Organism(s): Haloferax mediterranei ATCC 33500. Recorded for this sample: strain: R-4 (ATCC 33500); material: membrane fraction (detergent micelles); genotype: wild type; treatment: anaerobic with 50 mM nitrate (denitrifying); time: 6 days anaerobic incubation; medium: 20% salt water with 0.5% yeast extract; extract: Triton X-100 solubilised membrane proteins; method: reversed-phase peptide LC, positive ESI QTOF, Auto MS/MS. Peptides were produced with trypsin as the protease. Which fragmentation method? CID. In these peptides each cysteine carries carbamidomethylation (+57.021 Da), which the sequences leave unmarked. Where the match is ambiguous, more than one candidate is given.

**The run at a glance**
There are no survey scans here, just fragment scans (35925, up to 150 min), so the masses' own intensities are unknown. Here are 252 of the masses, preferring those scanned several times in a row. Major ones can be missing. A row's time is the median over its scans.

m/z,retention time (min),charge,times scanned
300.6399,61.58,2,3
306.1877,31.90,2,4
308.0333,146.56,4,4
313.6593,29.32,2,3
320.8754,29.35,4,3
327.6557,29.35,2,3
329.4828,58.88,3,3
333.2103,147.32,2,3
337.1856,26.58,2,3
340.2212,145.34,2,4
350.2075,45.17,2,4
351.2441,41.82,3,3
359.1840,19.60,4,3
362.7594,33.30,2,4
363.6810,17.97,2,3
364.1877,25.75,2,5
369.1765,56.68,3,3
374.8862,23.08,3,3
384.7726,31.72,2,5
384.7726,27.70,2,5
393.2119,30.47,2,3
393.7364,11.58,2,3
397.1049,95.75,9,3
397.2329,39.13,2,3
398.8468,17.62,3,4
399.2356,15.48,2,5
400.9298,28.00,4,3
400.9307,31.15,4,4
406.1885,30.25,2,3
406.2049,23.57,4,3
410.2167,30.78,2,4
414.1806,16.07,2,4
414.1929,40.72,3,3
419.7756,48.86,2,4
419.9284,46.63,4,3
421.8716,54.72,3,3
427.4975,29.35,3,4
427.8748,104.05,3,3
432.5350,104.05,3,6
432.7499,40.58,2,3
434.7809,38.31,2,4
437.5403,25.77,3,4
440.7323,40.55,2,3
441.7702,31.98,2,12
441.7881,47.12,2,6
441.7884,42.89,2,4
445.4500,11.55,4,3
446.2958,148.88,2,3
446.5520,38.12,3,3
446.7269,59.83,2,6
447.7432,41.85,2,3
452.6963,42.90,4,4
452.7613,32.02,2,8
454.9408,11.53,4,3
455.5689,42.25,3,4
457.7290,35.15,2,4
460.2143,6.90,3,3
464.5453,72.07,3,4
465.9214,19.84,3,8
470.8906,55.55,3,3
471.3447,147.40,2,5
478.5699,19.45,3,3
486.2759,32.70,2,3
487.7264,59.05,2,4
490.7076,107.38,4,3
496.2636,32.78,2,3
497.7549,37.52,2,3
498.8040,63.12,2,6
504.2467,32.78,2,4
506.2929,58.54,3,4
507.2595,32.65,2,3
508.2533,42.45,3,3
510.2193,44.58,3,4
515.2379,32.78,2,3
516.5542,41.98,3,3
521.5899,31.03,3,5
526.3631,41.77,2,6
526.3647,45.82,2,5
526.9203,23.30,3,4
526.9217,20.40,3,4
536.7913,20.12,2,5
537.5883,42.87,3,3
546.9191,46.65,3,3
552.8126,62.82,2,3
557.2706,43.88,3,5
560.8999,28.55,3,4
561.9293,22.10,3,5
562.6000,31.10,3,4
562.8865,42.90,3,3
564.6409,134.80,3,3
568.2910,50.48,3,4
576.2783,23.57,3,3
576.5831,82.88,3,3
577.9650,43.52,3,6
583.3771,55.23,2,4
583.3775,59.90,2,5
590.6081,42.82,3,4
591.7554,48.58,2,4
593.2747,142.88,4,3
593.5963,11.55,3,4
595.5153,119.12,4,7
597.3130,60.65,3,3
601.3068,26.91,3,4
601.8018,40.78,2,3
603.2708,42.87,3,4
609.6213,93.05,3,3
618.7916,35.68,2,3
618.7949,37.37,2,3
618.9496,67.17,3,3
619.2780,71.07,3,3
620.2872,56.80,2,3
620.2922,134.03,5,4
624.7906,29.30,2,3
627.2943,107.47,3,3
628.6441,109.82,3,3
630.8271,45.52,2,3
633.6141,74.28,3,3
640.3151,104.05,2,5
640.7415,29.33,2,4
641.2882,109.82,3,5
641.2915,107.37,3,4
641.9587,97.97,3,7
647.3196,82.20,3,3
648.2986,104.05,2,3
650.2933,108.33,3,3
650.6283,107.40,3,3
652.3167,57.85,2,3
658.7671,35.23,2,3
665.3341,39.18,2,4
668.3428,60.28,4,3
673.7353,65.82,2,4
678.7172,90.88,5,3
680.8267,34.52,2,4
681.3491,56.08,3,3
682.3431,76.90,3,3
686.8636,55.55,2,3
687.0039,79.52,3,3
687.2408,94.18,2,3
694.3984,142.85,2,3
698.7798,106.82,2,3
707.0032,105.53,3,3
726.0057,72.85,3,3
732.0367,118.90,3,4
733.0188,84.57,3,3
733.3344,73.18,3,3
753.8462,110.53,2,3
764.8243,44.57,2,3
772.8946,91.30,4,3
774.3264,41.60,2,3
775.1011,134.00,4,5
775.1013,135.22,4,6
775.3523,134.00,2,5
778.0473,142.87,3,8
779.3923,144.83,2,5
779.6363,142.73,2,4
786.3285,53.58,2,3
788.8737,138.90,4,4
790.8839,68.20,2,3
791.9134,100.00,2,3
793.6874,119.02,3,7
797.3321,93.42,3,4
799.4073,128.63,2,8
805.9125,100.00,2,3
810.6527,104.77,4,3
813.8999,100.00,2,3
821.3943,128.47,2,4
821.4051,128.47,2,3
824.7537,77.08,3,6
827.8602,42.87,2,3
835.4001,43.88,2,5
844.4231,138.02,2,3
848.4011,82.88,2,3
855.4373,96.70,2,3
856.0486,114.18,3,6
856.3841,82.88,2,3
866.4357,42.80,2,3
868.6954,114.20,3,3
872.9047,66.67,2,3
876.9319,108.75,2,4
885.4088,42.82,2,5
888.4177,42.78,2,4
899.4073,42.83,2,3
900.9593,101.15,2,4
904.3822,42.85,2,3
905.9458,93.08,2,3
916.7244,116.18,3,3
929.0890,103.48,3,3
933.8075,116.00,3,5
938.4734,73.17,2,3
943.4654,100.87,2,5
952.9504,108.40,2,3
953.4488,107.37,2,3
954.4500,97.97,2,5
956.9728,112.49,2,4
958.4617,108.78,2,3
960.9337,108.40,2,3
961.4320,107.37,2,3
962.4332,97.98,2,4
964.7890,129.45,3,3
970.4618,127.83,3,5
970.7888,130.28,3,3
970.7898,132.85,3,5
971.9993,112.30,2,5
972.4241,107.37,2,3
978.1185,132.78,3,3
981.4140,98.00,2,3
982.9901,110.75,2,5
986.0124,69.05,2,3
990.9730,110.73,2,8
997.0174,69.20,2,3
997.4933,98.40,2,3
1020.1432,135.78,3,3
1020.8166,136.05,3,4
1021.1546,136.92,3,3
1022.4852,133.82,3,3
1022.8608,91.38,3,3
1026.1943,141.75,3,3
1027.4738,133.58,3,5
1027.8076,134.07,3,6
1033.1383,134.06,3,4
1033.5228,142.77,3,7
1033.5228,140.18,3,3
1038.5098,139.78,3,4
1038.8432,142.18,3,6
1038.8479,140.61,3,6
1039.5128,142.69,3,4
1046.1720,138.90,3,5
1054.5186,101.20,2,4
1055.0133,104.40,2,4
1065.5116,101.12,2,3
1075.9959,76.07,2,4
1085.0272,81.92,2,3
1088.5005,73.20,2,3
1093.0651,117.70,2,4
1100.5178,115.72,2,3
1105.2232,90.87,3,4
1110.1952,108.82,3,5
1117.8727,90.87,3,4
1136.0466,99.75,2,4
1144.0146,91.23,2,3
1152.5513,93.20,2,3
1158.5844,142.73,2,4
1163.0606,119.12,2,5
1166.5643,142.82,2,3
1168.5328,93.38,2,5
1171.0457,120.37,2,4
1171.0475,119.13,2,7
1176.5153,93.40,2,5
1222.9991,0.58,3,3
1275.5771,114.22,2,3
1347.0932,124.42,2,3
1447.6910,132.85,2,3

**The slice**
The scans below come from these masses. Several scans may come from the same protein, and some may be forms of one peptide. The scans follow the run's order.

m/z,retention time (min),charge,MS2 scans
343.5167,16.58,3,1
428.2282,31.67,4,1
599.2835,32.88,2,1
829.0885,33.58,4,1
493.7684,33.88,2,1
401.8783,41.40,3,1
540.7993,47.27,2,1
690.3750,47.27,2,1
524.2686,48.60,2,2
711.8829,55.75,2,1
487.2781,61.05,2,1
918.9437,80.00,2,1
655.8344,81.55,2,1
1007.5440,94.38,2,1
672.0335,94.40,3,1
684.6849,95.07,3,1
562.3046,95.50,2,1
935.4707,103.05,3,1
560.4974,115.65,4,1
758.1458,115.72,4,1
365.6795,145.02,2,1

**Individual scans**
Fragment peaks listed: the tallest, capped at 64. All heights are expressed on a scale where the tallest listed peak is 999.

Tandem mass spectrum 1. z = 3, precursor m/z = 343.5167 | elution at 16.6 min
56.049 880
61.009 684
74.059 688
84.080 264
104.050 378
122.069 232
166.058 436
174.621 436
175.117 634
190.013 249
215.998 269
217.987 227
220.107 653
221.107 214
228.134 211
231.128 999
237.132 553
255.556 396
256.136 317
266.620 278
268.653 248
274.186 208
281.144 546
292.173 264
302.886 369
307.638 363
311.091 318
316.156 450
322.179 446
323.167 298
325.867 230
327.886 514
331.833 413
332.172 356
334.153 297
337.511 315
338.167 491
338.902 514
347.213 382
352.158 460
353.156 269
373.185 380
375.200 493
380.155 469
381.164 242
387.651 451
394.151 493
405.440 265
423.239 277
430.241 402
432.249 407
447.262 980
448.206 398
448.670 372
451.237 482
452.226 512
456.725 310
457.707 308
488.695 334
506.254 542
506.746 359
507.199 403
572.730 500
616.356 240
Assigned peaks: {"y1 +R": 175.117, "y3 +TK(carb)": 447.262, "b2 +VH": 237.132, "b3 +D": 352.158, "y3-NH3": 430.241, "y4-NH3^2+": 281.144, "p-H2O^3+": 337.511, "imm T": 74.059, "imm M": 104.050}
Best hit: VHDVMTK(carb)R
Posterior probability: 90%

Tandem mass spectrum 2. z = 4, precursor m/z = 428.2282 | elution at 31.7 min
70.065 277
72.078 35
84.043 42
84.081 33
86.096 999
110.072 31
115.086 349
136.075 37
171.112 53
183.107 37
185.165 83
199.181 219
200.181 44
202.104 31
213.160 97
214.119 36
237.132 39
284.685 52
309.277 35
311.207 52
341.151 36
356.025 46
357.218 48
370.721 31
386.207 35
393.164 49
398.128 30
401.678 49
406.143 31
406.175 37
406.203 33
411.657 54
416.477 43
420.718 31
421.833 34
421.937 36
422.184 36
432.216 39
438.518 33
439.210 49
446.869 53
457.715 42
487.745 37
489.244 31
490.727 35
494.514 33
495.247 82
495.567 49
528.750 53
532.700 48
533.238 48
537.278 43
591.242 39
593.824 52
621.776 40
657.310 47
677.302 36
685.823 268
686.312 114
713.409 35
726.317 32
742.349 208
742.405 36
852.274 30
Assigned peaks: {"y12^2+": 657.310, "y13^2+ +G": 685.823, "y14^2+ +I": 742.349, "y14^3+": 495.247, "y13-NH3^2+": 677.302, "a2": 199.181, "imm V": 72.078, "imm E-H2O": 84.043, "imm K-NH3": 84.081, "imm L/I": 86.096, "imm H": 110.072}
Best hit: LIIGGGEGDRHEVETK
Posterior probability: 60%

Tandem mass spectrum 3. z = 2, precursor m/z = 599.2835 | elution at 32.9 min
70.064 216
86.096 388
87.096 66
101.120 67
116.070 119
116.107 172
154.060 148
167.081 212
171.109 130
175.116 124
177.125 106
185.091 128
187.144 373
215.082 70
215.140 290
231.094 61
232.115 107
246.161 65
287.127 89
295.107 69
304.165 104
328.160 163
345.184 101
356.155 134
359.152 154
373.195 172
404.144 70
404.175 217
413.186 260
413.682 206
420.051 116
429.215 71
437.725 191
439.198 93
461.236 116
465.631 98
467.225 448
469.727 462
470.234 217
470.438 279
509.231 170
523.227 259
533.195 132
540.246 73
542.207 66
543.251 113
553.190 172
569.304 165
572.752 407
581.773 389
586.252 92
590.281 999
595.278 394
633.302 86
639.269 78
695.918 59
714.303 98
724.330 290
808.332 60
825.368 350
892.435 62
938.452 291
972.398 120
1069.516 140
Assigned peaks: {"y1 +R": 175.116, "y2 +E": 304.165, "y3 +Y": 467.225, "y4 +Q": 595.278, "y5 +E": 724.330, "y6 +T": 825.368, "y6^2+": 413.186, "y7 +L": 938.452, "y7^2+": 469.727, "y8 +M": 1069.516, "b3 +QML": 373.195, "y6-NH3": 808.332, "y6-H2O^2+": 404.175, "b3-NH3": 356.155, "b5-NH3": 586.252, "b6-NH3": 714.303, "a2": 232.115, "p-H2O^2+": 590.281, "LT-CO internal": 187.144, "LT internal": 215.140, "TEQ internal": 359.152, "imm L/I": 86.096}
Best hit: QMLTEQYER
Posterior probability: 99%

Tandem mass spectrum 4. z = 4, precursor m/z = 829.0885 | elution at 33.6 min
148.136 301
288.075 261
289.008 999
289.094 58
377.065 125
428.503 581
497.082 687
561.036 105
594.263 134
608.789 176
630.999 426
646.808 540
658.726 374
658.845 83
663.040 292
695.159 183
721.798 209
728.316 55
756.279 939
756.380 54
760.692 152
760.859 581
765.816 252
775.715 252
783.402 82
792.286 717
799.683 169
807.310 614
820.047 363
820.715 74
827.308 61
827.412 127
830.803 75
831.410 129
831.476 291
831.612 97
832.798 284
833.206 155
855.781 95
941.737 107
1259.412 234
Assigned peaks: no assignments
Best hit: no peptide assigned

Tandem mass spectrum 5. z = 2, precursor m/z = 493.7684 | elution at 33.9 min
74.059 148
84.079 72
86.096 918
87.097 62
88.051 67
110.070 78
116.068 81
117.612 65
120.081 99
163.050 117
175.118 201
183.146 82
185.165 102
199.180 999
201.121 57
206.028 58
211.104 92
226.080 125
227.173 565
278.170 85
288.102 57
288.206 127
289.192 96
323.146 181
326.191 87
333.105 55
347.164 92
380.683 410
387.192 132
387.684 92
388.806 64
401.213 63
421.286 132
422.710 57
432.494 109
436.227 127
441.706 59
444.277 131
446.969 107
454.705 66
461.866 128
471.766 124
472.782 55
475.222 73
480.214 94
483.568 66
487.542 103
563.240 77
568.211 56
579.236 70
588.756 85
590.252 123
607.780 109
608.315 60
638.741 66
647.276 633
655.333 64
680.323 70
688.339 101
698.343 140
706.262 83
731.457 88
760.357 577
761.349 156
Assigned peaks: {"y1 +R": 175.118, "y3 +GD": 347.164, "y6 +GGE": 590.252, "y7 +G": 647.276, "y8 +I": 760.357, "y8^2+": 380.683, "b2 +LI": 227.173, "a2": 199.180, "imm L/I": 86.096}
Best hit: LIIGGGEGDR
Posterior probability: 99%

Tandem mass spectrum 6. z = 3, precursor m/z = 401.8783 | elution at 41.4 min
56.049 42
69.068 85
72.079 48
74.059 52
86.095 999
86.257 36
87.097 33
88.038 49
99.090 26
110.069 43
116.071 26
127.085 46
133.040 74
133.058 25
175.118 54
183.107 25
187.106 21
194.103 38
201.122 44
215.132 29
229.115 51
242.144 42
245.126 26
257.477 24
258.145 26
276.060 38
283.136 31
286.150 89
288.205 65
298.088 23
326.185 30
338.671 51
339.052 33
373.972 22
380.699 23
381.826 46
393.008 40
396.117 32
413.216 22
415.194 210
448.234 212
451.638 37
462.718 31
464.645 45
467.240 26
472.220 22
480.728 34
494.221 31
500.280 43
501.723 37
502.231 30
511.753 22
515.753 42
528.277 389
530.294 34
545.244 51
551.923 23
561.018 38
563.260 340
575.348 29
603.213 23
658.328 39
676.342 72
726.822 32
Assigned peaks: {"y1 +R": 175.118, "y2 +I": 288.205, "y3 +C": 448.234, "y4 +D": 563.260, "y5 +I": 676.342, "y5^2+": 338.671, "b2 +RE": 286.150, "b3 +E": 415.194, "b4 +I": 528.277, "y4-H2O": 545.244, "y5-H2O": 658.328, "y8-NH3^2+": 515.753, "a4": 500.280, "IIDC internal": 502.231, "imm L/I": 86.095, "imm D": 88.038}
Best hit: REEIIDCIR
Posterior probability: 99%

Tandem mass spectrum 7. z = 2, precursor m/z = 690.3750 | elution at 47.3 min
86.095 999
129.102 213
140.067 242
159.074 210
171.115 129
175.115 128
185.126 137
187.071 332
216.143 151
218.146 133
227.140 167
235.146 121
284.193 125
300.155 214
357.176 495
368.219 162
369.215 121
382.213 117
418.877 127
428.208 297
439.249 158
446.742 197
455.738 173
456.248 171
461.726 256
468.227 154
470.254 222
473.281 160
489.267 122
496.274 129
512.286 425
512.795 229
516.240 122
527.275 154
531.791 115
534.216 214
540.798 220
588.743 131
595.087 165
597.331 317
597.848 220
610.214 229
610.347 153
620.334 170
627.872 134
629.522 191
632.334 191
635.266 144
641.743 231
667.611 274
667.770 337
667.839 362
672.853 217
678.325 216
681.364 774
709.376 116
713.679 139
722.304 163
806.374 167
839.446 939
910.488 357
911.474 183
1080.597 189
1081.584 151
Assigned peaks: {"y4": 473.281, "y8": 839.446, "y9 +A": 910.488, "y10^2+ +I": 512.286, "y11 +G": 1080.597, "y11^2+": 540.798, "b2 +DA": 187.071, "b3 +I": 300.155, "b4 +G": 357.176, "y9-H2O^2+": 446.742, "y11-H2O^2+": 531.791, "a2": 159.074, "p-H2O^2+": 681.364, "IGI internal": 284.193, "imm L/I": 86.095}
Best hit: DAIGIAGTAHNALR
Posterior probability: 99%

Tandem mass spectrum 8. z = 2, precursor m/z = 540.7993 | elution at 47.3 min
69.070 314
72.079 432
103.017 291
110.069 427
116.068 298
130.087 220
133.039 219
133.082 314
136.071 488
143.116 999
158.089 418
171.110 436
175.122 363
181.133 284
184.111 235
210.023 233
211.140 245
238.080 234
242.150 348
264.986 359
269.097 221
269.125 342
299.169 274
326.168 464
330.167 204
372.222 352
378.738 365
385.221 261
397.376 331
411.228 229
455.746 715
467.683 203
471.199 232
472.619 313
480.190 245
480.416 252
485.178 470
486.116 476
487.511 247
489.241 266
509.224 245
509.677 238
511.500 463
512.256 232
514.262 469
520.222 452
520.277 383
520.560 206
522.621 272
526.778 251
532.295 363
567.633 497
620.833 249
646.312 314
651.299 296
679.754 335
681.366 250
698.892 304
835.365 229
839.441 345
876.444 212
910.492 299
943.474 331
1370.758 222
Assigned peaks: {"y1 +R": 175.122, "y6": 681.366, "y8 +GT": 839.441, "y9 +A": 910.492, "y9^2+": 455.746, "b2 +GI": 171.110, "b3 +A": 242.150, "b4 +G": 299.169, "y8-H2O^2+": 411.228, "a2": 143.116, "p-NH3^2+": 532.295, "imm H": 110.069}
Best hit: GIAGTAHNALR
Posterior probability: 95%

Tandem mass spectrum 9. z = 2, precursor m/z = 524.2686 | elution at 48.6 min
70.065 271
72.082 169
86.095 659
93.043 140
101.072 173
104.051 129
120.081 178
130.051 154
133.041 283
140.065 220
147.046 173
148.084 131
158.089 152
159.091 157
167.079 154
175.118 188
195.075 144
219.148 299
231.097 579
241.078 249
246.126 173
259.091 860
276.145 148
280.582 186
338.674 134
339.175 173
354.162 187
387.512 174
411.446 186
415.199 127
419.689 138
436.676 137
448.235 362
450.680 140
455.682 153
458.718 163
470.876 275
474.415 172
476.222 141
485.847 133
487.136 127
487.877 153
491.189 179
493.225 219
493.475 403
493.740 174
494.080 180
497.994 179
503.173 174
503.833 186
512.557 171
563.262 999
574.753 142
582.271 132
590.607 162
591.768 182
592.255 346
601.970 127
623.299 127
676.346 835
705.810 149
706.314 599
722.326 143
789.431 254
Relative to scan 6, the neutral mass is about 156.09 Da lighter. The peaks in common include scan 6's y1, y3, y4, y5 and y5^2+.
Assigned peaks: {"y1 +R": 175.118, "y3 +CI": 448.235, "y4 +D": 563.262, "y5 +I": 676.346, "y5^2+": 338.674, "y6 +I": 789.431, "b2 +EE": 259.091, "a2": 231.097, "imm L/I": 86.095}
Best hit: EEIIDCIR
Posterior probability: 90%

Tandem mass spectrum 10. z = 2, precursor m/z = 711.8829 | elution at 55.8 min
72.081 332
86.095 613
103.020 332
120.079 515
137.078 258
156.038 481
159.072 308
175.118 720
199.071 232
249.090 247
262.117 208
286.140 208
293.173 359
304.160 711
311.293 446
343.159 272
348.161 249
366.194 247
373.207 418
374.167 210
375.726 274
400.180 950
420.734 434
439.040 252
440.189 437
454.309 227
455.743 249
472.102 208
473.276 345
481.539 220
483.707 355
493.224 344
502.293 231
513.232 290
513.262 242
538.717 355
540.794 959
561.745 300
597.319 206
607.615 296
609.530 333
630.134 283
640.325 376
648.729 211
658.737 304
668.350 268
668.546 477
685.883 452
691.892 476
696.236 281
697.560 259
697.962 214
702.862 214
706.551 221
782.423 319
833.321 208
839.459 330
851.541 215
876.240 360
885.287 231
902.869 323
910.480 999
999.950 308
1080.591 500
Against scan 7, the neutral mass is about 43.02 Da heavier. The peaks in common include that scan's y4, y9, y11 and y11^2+.
Assigned peaks: {"y1 +R": 175.118, "y4 +NAL": 473.276, "y7 +TAH": 782.423, "y9 +AG": 910.480, "y9^2+": 455.743, "y11 +GI": 1080.591, "y11^2+": 540.794, "b3 +(carb)-DAI": 343.159, "b4 +G": 400.180, "b5 +I": 513.262, "p-H2O^2+": 702.862, "imm L/I": 86.095}
Best hit: (carb)-DAIGIAGTAHNALR
Posterior probability: 70%

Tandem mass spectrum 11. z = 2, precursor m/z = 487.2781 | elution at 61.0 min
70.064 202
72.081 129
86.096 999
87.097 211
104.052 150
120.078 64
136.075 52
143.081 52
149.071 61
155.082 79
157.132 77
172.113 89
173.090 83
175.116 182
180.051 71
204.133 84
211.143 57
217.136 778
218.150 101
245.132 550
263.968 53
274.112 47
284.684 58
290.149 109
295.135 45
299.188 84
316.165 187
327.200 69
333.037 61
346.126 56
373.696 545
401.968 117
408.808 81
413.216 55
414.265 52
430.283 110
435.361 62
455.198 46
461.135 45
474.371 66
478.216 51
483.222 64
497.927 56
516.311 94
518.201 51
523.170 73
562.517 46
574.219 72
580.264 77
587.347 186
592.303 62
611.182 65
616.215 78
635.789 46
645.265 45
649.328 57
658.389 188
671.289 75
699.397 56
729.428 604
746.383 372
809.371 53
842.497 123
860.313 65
Assigned peaks: {"y1 +R": 175.116, "y2 +D": 290.149, "y4 +LI": 516.311, "y5 +A": 587.347, "y6 +A": 658.389, "y7 +A": 729.428, "y8 +L": 842.497, "b2 +ML": 245.132, "b3 +A": 316.165, "a2": 217.136, "AA internal": 143.081, "LAAA internal": 327.200, "imm L/I": 86.096, "imm M": 104.052}
Best hit: MLAAALIDR
Posterior probability: 99%

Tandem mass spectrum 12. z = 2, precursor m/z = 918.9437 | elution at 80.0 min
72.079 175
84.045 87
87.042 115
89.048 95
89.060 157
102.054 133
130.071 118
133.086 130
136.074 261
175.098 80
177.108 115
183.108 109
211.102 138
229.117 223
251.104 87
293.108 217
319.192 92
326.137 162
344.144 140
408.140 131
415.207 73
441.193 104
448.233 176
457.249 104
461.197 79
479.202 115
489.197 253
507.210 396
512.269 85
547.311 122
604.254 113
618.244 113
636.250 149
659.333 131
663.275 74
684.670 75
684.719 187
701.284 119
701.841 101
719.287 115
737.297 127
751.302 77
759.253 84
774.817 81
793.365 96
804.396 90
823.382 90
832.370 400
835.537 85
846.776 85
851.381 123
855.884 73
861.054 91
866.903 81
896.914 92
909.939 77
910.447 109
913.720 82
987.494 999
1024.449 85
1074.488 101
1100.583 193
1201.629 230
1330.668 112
Assigned peaks: {"y3 +ATK": 319.192, "y4 +E": 448.233, "y5 +V": 547.311, "y9": 987.494, "y10 +L": 1100.583, "y11 +T": 1201.629, "y12 +E": 1330.668, "b2 +EV": 229.117, "b3 +D": 344.144, "b4 +Y": 507.210, "b5 +E": 636.250, "b6 +T": 737.297, "b3-H2O": 326.137, "b4-H2O": 489.197, "b5-H2O": 618.244, "b6-H2O": 719.287, "b7-H2O": 832.370, "a1": 102.054, "p-H2O^2+": 909.939, "DYE internal": 408.140, "imm V": 72.079, "imm E-H2O": 84.045, "imm Y": 136.074, "p-H2O^2+ isotope": 910.447}
Best hit: EVDYETLPDDIVEATK
Posterior probability: 99%

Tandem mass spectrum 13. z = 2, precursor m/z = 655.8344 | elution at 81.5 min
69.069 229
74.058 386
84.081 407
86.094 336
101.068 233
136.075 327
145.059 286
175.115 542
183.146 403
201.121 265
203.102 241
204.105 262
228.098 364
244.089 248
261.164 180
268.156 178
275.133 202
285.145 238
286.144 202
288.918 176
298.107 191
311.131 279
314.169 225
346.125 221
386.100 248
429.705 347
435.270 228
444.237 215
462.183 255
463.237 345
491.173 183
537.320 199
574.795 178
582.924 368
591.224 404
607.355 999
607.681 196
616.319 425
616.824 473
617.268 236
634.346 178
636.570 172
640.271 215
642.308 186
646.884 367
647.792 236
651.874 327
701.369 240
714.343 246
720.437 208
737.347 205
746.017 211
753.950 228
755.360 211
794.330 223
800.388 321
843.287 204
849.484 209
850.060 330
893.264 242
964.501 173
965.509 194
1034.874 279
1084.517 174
Assigned peaks: {"y3 +FIR": 435.270, "y5 +AT": 607.355, "y6 +L": 720.437, "y7 +E": 849.484, "y8 +D": 964.501, "b1 +(carb)-T": 145.059, "b4 +TTD": 462.183, "b5 +E": 591.224, "y10-H2O^2+": 574.795, "b2-H2O": 228.098, "ELA internal": 314.169, "TDE internal": 346.125, "imm T": 74.058, "imm L/I": 86.094, "y8 isotope": 965.509}
Best hit: (carb)-TTTDELATFIR
Posterior probability: 90%

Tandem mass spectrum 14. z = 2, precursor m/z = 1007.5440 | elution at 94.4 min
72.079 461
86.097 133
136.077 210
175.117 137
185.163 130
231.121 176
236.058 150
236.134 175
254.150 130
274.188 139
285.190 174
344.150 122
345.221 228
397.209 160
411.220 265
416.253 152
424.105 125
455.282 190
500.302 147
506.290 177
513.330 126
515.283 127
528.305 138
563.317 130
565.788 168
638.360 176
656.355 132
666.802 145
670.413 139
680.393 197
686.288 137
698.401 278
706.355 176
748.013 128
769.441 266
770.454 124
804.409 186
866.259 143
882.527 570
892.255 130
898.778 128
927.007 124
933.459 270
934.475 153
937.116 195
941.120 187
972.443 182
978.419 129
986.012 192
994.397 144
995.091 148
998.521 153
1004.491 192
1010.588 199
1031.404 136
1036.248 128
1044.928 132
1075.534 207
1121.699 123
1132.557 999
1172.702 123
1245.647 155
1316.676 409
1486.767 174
Assigned peaks: {"y1 +R": 175.117, "y2 +V": 274.188, "y3 +A": 345.221, "y8": 804.409, "y9 +E": 933.459, "y10 +A": 1004.491, "y11 +A": 1075.534, "y12 +G": 1132.557, "y13 +L": 1245.647, "y14 +A": 1316.676, "y16 +GI": 1486.767, "b5": 528.305, "b7 +GI": 698.401, "b8 +A": 769.441, "b9 +L": 882.527, "b11 +GA": 1010.588, "b4-H2O": 411.220, "b7-H2O": 680.393, "a5": 500.302, "a7": 670.413, "p-H2O^2+": 998.521, "imm V": 72.079, "imm L/I": 86.097}
Best hit: LLDSVGIALGAAESETAAAVR
Posterior probability: 99%

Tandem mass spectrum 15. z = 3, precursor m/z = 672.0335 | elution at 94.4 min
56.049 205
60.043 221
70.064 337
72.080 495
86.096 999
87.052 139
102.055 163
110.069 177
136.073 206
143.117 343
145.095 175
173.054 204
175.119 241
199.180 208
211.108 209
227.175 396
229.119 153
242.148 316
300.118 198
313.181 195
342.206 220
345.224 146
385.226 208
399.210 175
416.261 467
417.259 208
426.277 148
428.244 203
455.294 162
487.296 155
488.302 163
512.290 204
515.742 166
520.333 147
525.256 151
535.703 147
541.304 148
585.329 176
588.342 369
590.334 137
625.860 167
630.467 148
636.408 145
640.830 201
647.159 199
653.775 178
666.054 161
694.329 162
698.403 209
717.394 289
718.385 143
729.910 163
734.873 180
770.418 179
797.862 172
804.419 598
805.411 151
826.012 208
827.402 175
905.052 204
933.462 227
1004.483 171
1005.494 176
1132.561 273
The same neutral mass as scan 14, at another charge and at about the same time. Shared peaks include scan 14's b7, y1, y3, y8, y9, y10 and y12.
Assigned peaks: {"y1 +R": 175.119, "y3 +AV": 345.224, "y4 +A": 416.261, "y5 +A": 487.296, "y6 +T": 588.342, "y7 +E": 717.394, "y8 +S": 804.419, "y9 +E": 933.462, "y10 +A": 1004.483, "y12 +GA": 1132.561, "b2 +LL": 227.175, "b3 +D": 342.206, "b6 +SVG": 585.329, "b7 +I": 698.403, "a2": 199.180, "GIA internal": 242.148, "imm V": 72.080, "imm L/I": 86.096, "imm E": 102.055, "y10 isotope": 1005.494}
Best hit: LLDSVGIALGAAESETAAAVR
Posterior probability: 99%

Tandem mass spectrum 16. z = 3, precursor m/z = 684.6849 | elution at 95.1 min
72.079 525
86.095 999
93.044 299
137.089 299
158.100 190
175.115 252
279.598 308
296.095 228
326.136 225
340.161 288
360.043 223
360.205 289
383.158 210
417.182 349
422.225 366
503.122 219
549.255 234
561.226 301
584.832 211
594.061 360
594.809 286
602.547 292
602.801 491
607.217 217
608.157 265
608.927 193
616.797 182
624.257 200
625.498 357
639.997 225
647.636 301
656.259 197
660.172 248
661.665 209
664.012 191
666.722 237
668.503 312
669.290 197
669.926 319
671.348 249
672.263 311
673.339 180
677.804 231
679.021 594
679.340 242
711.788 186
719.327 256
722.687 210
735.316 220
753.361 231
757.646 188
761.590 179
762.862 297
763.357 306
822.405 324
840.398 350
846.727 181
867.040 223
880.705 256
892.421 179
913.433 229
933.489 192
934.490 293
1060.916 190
Assigned peaks: {"y9^2+": 584.832, "imm V": 72.079, "imm L/I": 86.095}
Best hit: TGTDRNTHTPYYVRITR as its M+1 isotope
Posterior probability: 25%
Alternative assignments: LLDSVGIALGAAESETAAAVR, carrying a calcium ion in place of two protons (+37.947 Da) at an undetermined site (15%)
More than one peptide fits the precursor and some of the fragments.

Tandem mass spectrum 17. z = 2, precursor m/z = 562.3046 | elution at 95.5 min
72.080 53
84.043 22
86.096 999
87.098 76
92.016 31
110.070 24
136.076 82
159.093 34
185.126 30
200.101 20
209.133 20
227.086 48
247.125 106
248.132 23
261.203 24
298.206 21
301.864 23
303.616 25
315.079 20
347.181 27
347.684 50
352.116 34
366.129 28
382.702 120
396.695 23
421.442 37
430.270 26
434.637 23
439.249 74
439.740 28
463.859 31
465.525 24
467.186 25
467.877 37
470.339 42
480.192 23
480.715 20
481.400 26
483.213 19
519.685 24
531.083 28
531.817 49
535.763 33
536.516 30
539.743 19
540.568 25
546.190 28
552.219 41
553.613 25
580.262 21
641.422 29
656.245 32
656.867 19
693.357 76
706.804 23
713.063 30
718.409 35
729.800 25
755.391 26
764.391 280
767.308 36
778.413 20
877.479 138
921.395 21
Assigned peaks: {"y2 +LD": 247.125, "b4": 467.186, "b5 +L": 580.262, "b6 +L": 693.357, "b6^2+": 347.181, "b7 +A": 764.391, "b7^2+": 382.702, "b8 +L": 877.479, "b8^2+": 439.249, "LA internal": 185.126, "imm V": 72.080, "imm L/I": 86.096, "imm H": 110.070, "imm L/I isotope": 87.098}
Best hit: HVDDLLALLD
Posterior probability: 95%

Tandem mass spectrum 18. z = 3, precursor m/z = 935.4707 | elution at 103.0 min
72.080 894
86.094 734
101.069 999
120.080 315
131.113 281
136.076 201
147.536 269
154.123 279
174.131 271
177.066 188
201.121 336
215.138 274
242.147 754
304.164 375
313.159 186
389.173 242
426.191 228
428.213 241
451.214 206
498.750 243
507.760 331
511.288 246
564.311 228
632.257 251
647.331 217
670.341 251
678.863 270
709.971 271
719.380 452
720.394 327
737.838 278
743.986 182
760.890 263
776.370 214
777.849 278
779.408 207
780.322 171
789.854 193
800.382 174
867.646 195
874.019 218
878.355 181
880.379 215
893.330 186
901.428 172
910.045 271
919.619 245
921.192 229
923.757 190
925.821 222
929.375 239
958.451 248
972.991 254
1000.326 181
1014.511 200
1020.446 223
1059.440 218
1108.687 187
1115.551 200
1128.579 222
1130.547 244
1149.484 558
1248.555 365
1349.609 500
Assigned peaks: {"y2 +ER": 304.164, "y5 +ELT": 647.331, "y6 +E": 776.370, "y8 +ED": 1020.446, "y9 +E": 1149.484, "y10 +V": 1248.555, "y11 +T": 1349.609, "b2 +IQ": 242.147, "b7": 800.382, "b8 +T": 901.428, "b9 +L": 1014.511, "imm V": 72.080, "imm L/I": 86.094, "imm Q": 101.069}
Best hit: IQSEDVQTLLQTVTVEEDEELTER
Posterior probability: 90%

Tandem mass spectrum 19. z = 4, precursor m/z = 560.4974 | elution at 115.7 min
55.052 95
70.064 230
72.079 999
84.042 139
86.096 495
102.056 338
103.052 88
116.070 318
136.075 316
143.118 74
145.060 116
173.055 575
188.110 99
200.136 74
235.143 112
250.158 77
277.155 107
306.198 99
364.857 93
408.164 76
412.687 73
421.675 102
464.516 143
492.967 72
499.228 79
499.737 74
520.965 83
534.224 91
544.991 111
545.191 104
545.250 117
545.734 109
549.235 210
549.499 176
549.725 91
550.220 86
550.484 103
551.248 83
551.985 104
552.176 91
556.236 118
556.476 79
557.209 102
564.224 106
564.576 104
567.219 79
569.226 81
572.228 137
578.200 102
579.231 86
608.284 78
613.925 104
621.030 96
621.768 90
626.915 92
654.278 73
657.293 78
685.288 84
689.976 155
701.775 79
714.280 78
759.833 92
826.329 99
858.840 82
Assigned peaks: no assignments
Best hit: no reliable match

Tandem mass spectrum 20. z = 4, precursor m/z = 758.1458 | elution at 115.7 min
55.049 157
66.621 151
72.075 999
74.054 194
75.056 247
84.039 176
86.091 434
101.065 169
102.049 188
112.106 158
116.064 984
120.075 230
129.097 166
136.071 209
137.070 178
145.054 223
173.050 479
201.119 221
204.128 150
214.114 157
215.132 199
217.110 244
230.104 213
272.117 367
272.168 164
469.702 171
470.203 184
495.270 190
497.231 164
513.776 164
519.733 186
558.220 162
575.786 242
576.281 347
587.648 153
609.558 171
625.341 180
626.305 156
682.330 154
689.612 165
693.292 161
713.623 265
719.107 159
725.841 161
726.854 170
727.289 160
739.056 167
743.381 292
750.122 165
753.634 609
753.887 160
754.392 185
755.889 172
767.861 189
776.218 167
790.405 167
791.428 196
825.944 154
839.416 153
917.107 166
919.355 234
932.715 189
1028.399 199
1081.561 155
Assigned peaks: no assignments
Best hit: unassigned

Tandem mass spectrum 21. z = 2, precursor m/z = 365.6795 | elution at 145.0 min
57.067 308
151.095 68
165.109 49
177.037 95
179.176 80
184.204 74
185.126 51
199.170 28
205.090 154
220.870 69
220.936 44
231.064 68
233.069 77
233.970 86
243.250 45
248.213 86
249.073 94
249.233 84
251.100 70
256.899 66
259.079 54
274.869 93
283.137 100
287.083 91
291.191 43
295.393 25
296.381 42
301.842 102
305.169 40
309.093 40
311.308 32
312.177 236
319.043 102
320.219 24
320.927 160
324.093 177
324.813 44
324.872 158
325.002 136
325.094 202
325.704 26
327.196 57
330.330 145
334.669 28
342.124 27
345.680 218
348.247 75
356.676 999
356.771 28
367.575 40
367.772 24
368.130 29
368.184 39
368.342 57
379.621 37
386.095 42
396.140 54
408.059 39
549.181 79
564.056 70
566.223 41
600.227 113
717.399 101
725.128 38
Assigned peaks: no assignments
Best hit: none found

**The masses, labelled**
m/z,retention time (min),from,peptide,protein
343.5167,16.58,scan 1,VHDVMTK(carb)R,prpD
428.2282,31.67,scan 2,LIIGGGEGDRHEVETK (uncertain),"prpD, if the peptide is right"
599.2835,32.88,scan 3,QMLTEQYER,prpD
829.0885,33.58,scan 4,unassigned,-
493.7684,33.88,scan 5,LIIGGGEGDR,prpD
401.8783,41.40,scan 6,REEIIDCIR,prpD
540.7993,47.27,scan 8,GIAGTAHNALR,prpD
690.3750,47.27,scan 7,DAIGIAGTAHNALR,prpD
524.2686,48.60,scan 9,EEIIDCIR,prpD
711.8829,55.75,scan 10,(carb)-DAIGIAGTAHNALR (uncertain),"prpD, if the peptide is right"
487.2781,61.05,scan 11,MLAAALIDR,prpD
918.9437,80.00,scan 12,EVDYETLPDDIVEATK,prpD
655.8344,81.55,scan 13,(carb)-TTTDELATFIR,prpD
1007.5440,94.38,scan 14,LLDSVGIALGAAESETAAAVR,prpD
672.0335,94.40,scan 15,LLDSVGIALGAAESETAAAVR,prpD
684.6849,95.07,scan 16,TGTDRNTHTPYYVRITR as its M+1 isotope (only a guess),-
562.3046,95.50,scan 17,HVDDLLALLD,prpD
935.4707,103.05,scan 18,IQSEDVQTLLQTVTVEEDEELTER,prpD
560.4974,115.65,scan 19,unassigned,-
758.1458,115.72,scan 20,unassigned,-
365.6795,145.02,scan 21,unassigned,-

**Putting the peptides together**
- Scans 1, 3, 5, 6, 7, 8, 9, 11, 12, 13, 14, 15, 17 and 18: 13 peptides of 2-methylcitrate dehydratase (prpD, I3R9U2). These scans cover residues 2-28, 31-51, 175-188, 253-260, 301-310, 326-343, 346-369, 426-434 and 440-449 of its 449 residues. Scans 2 and 10 may belong here too.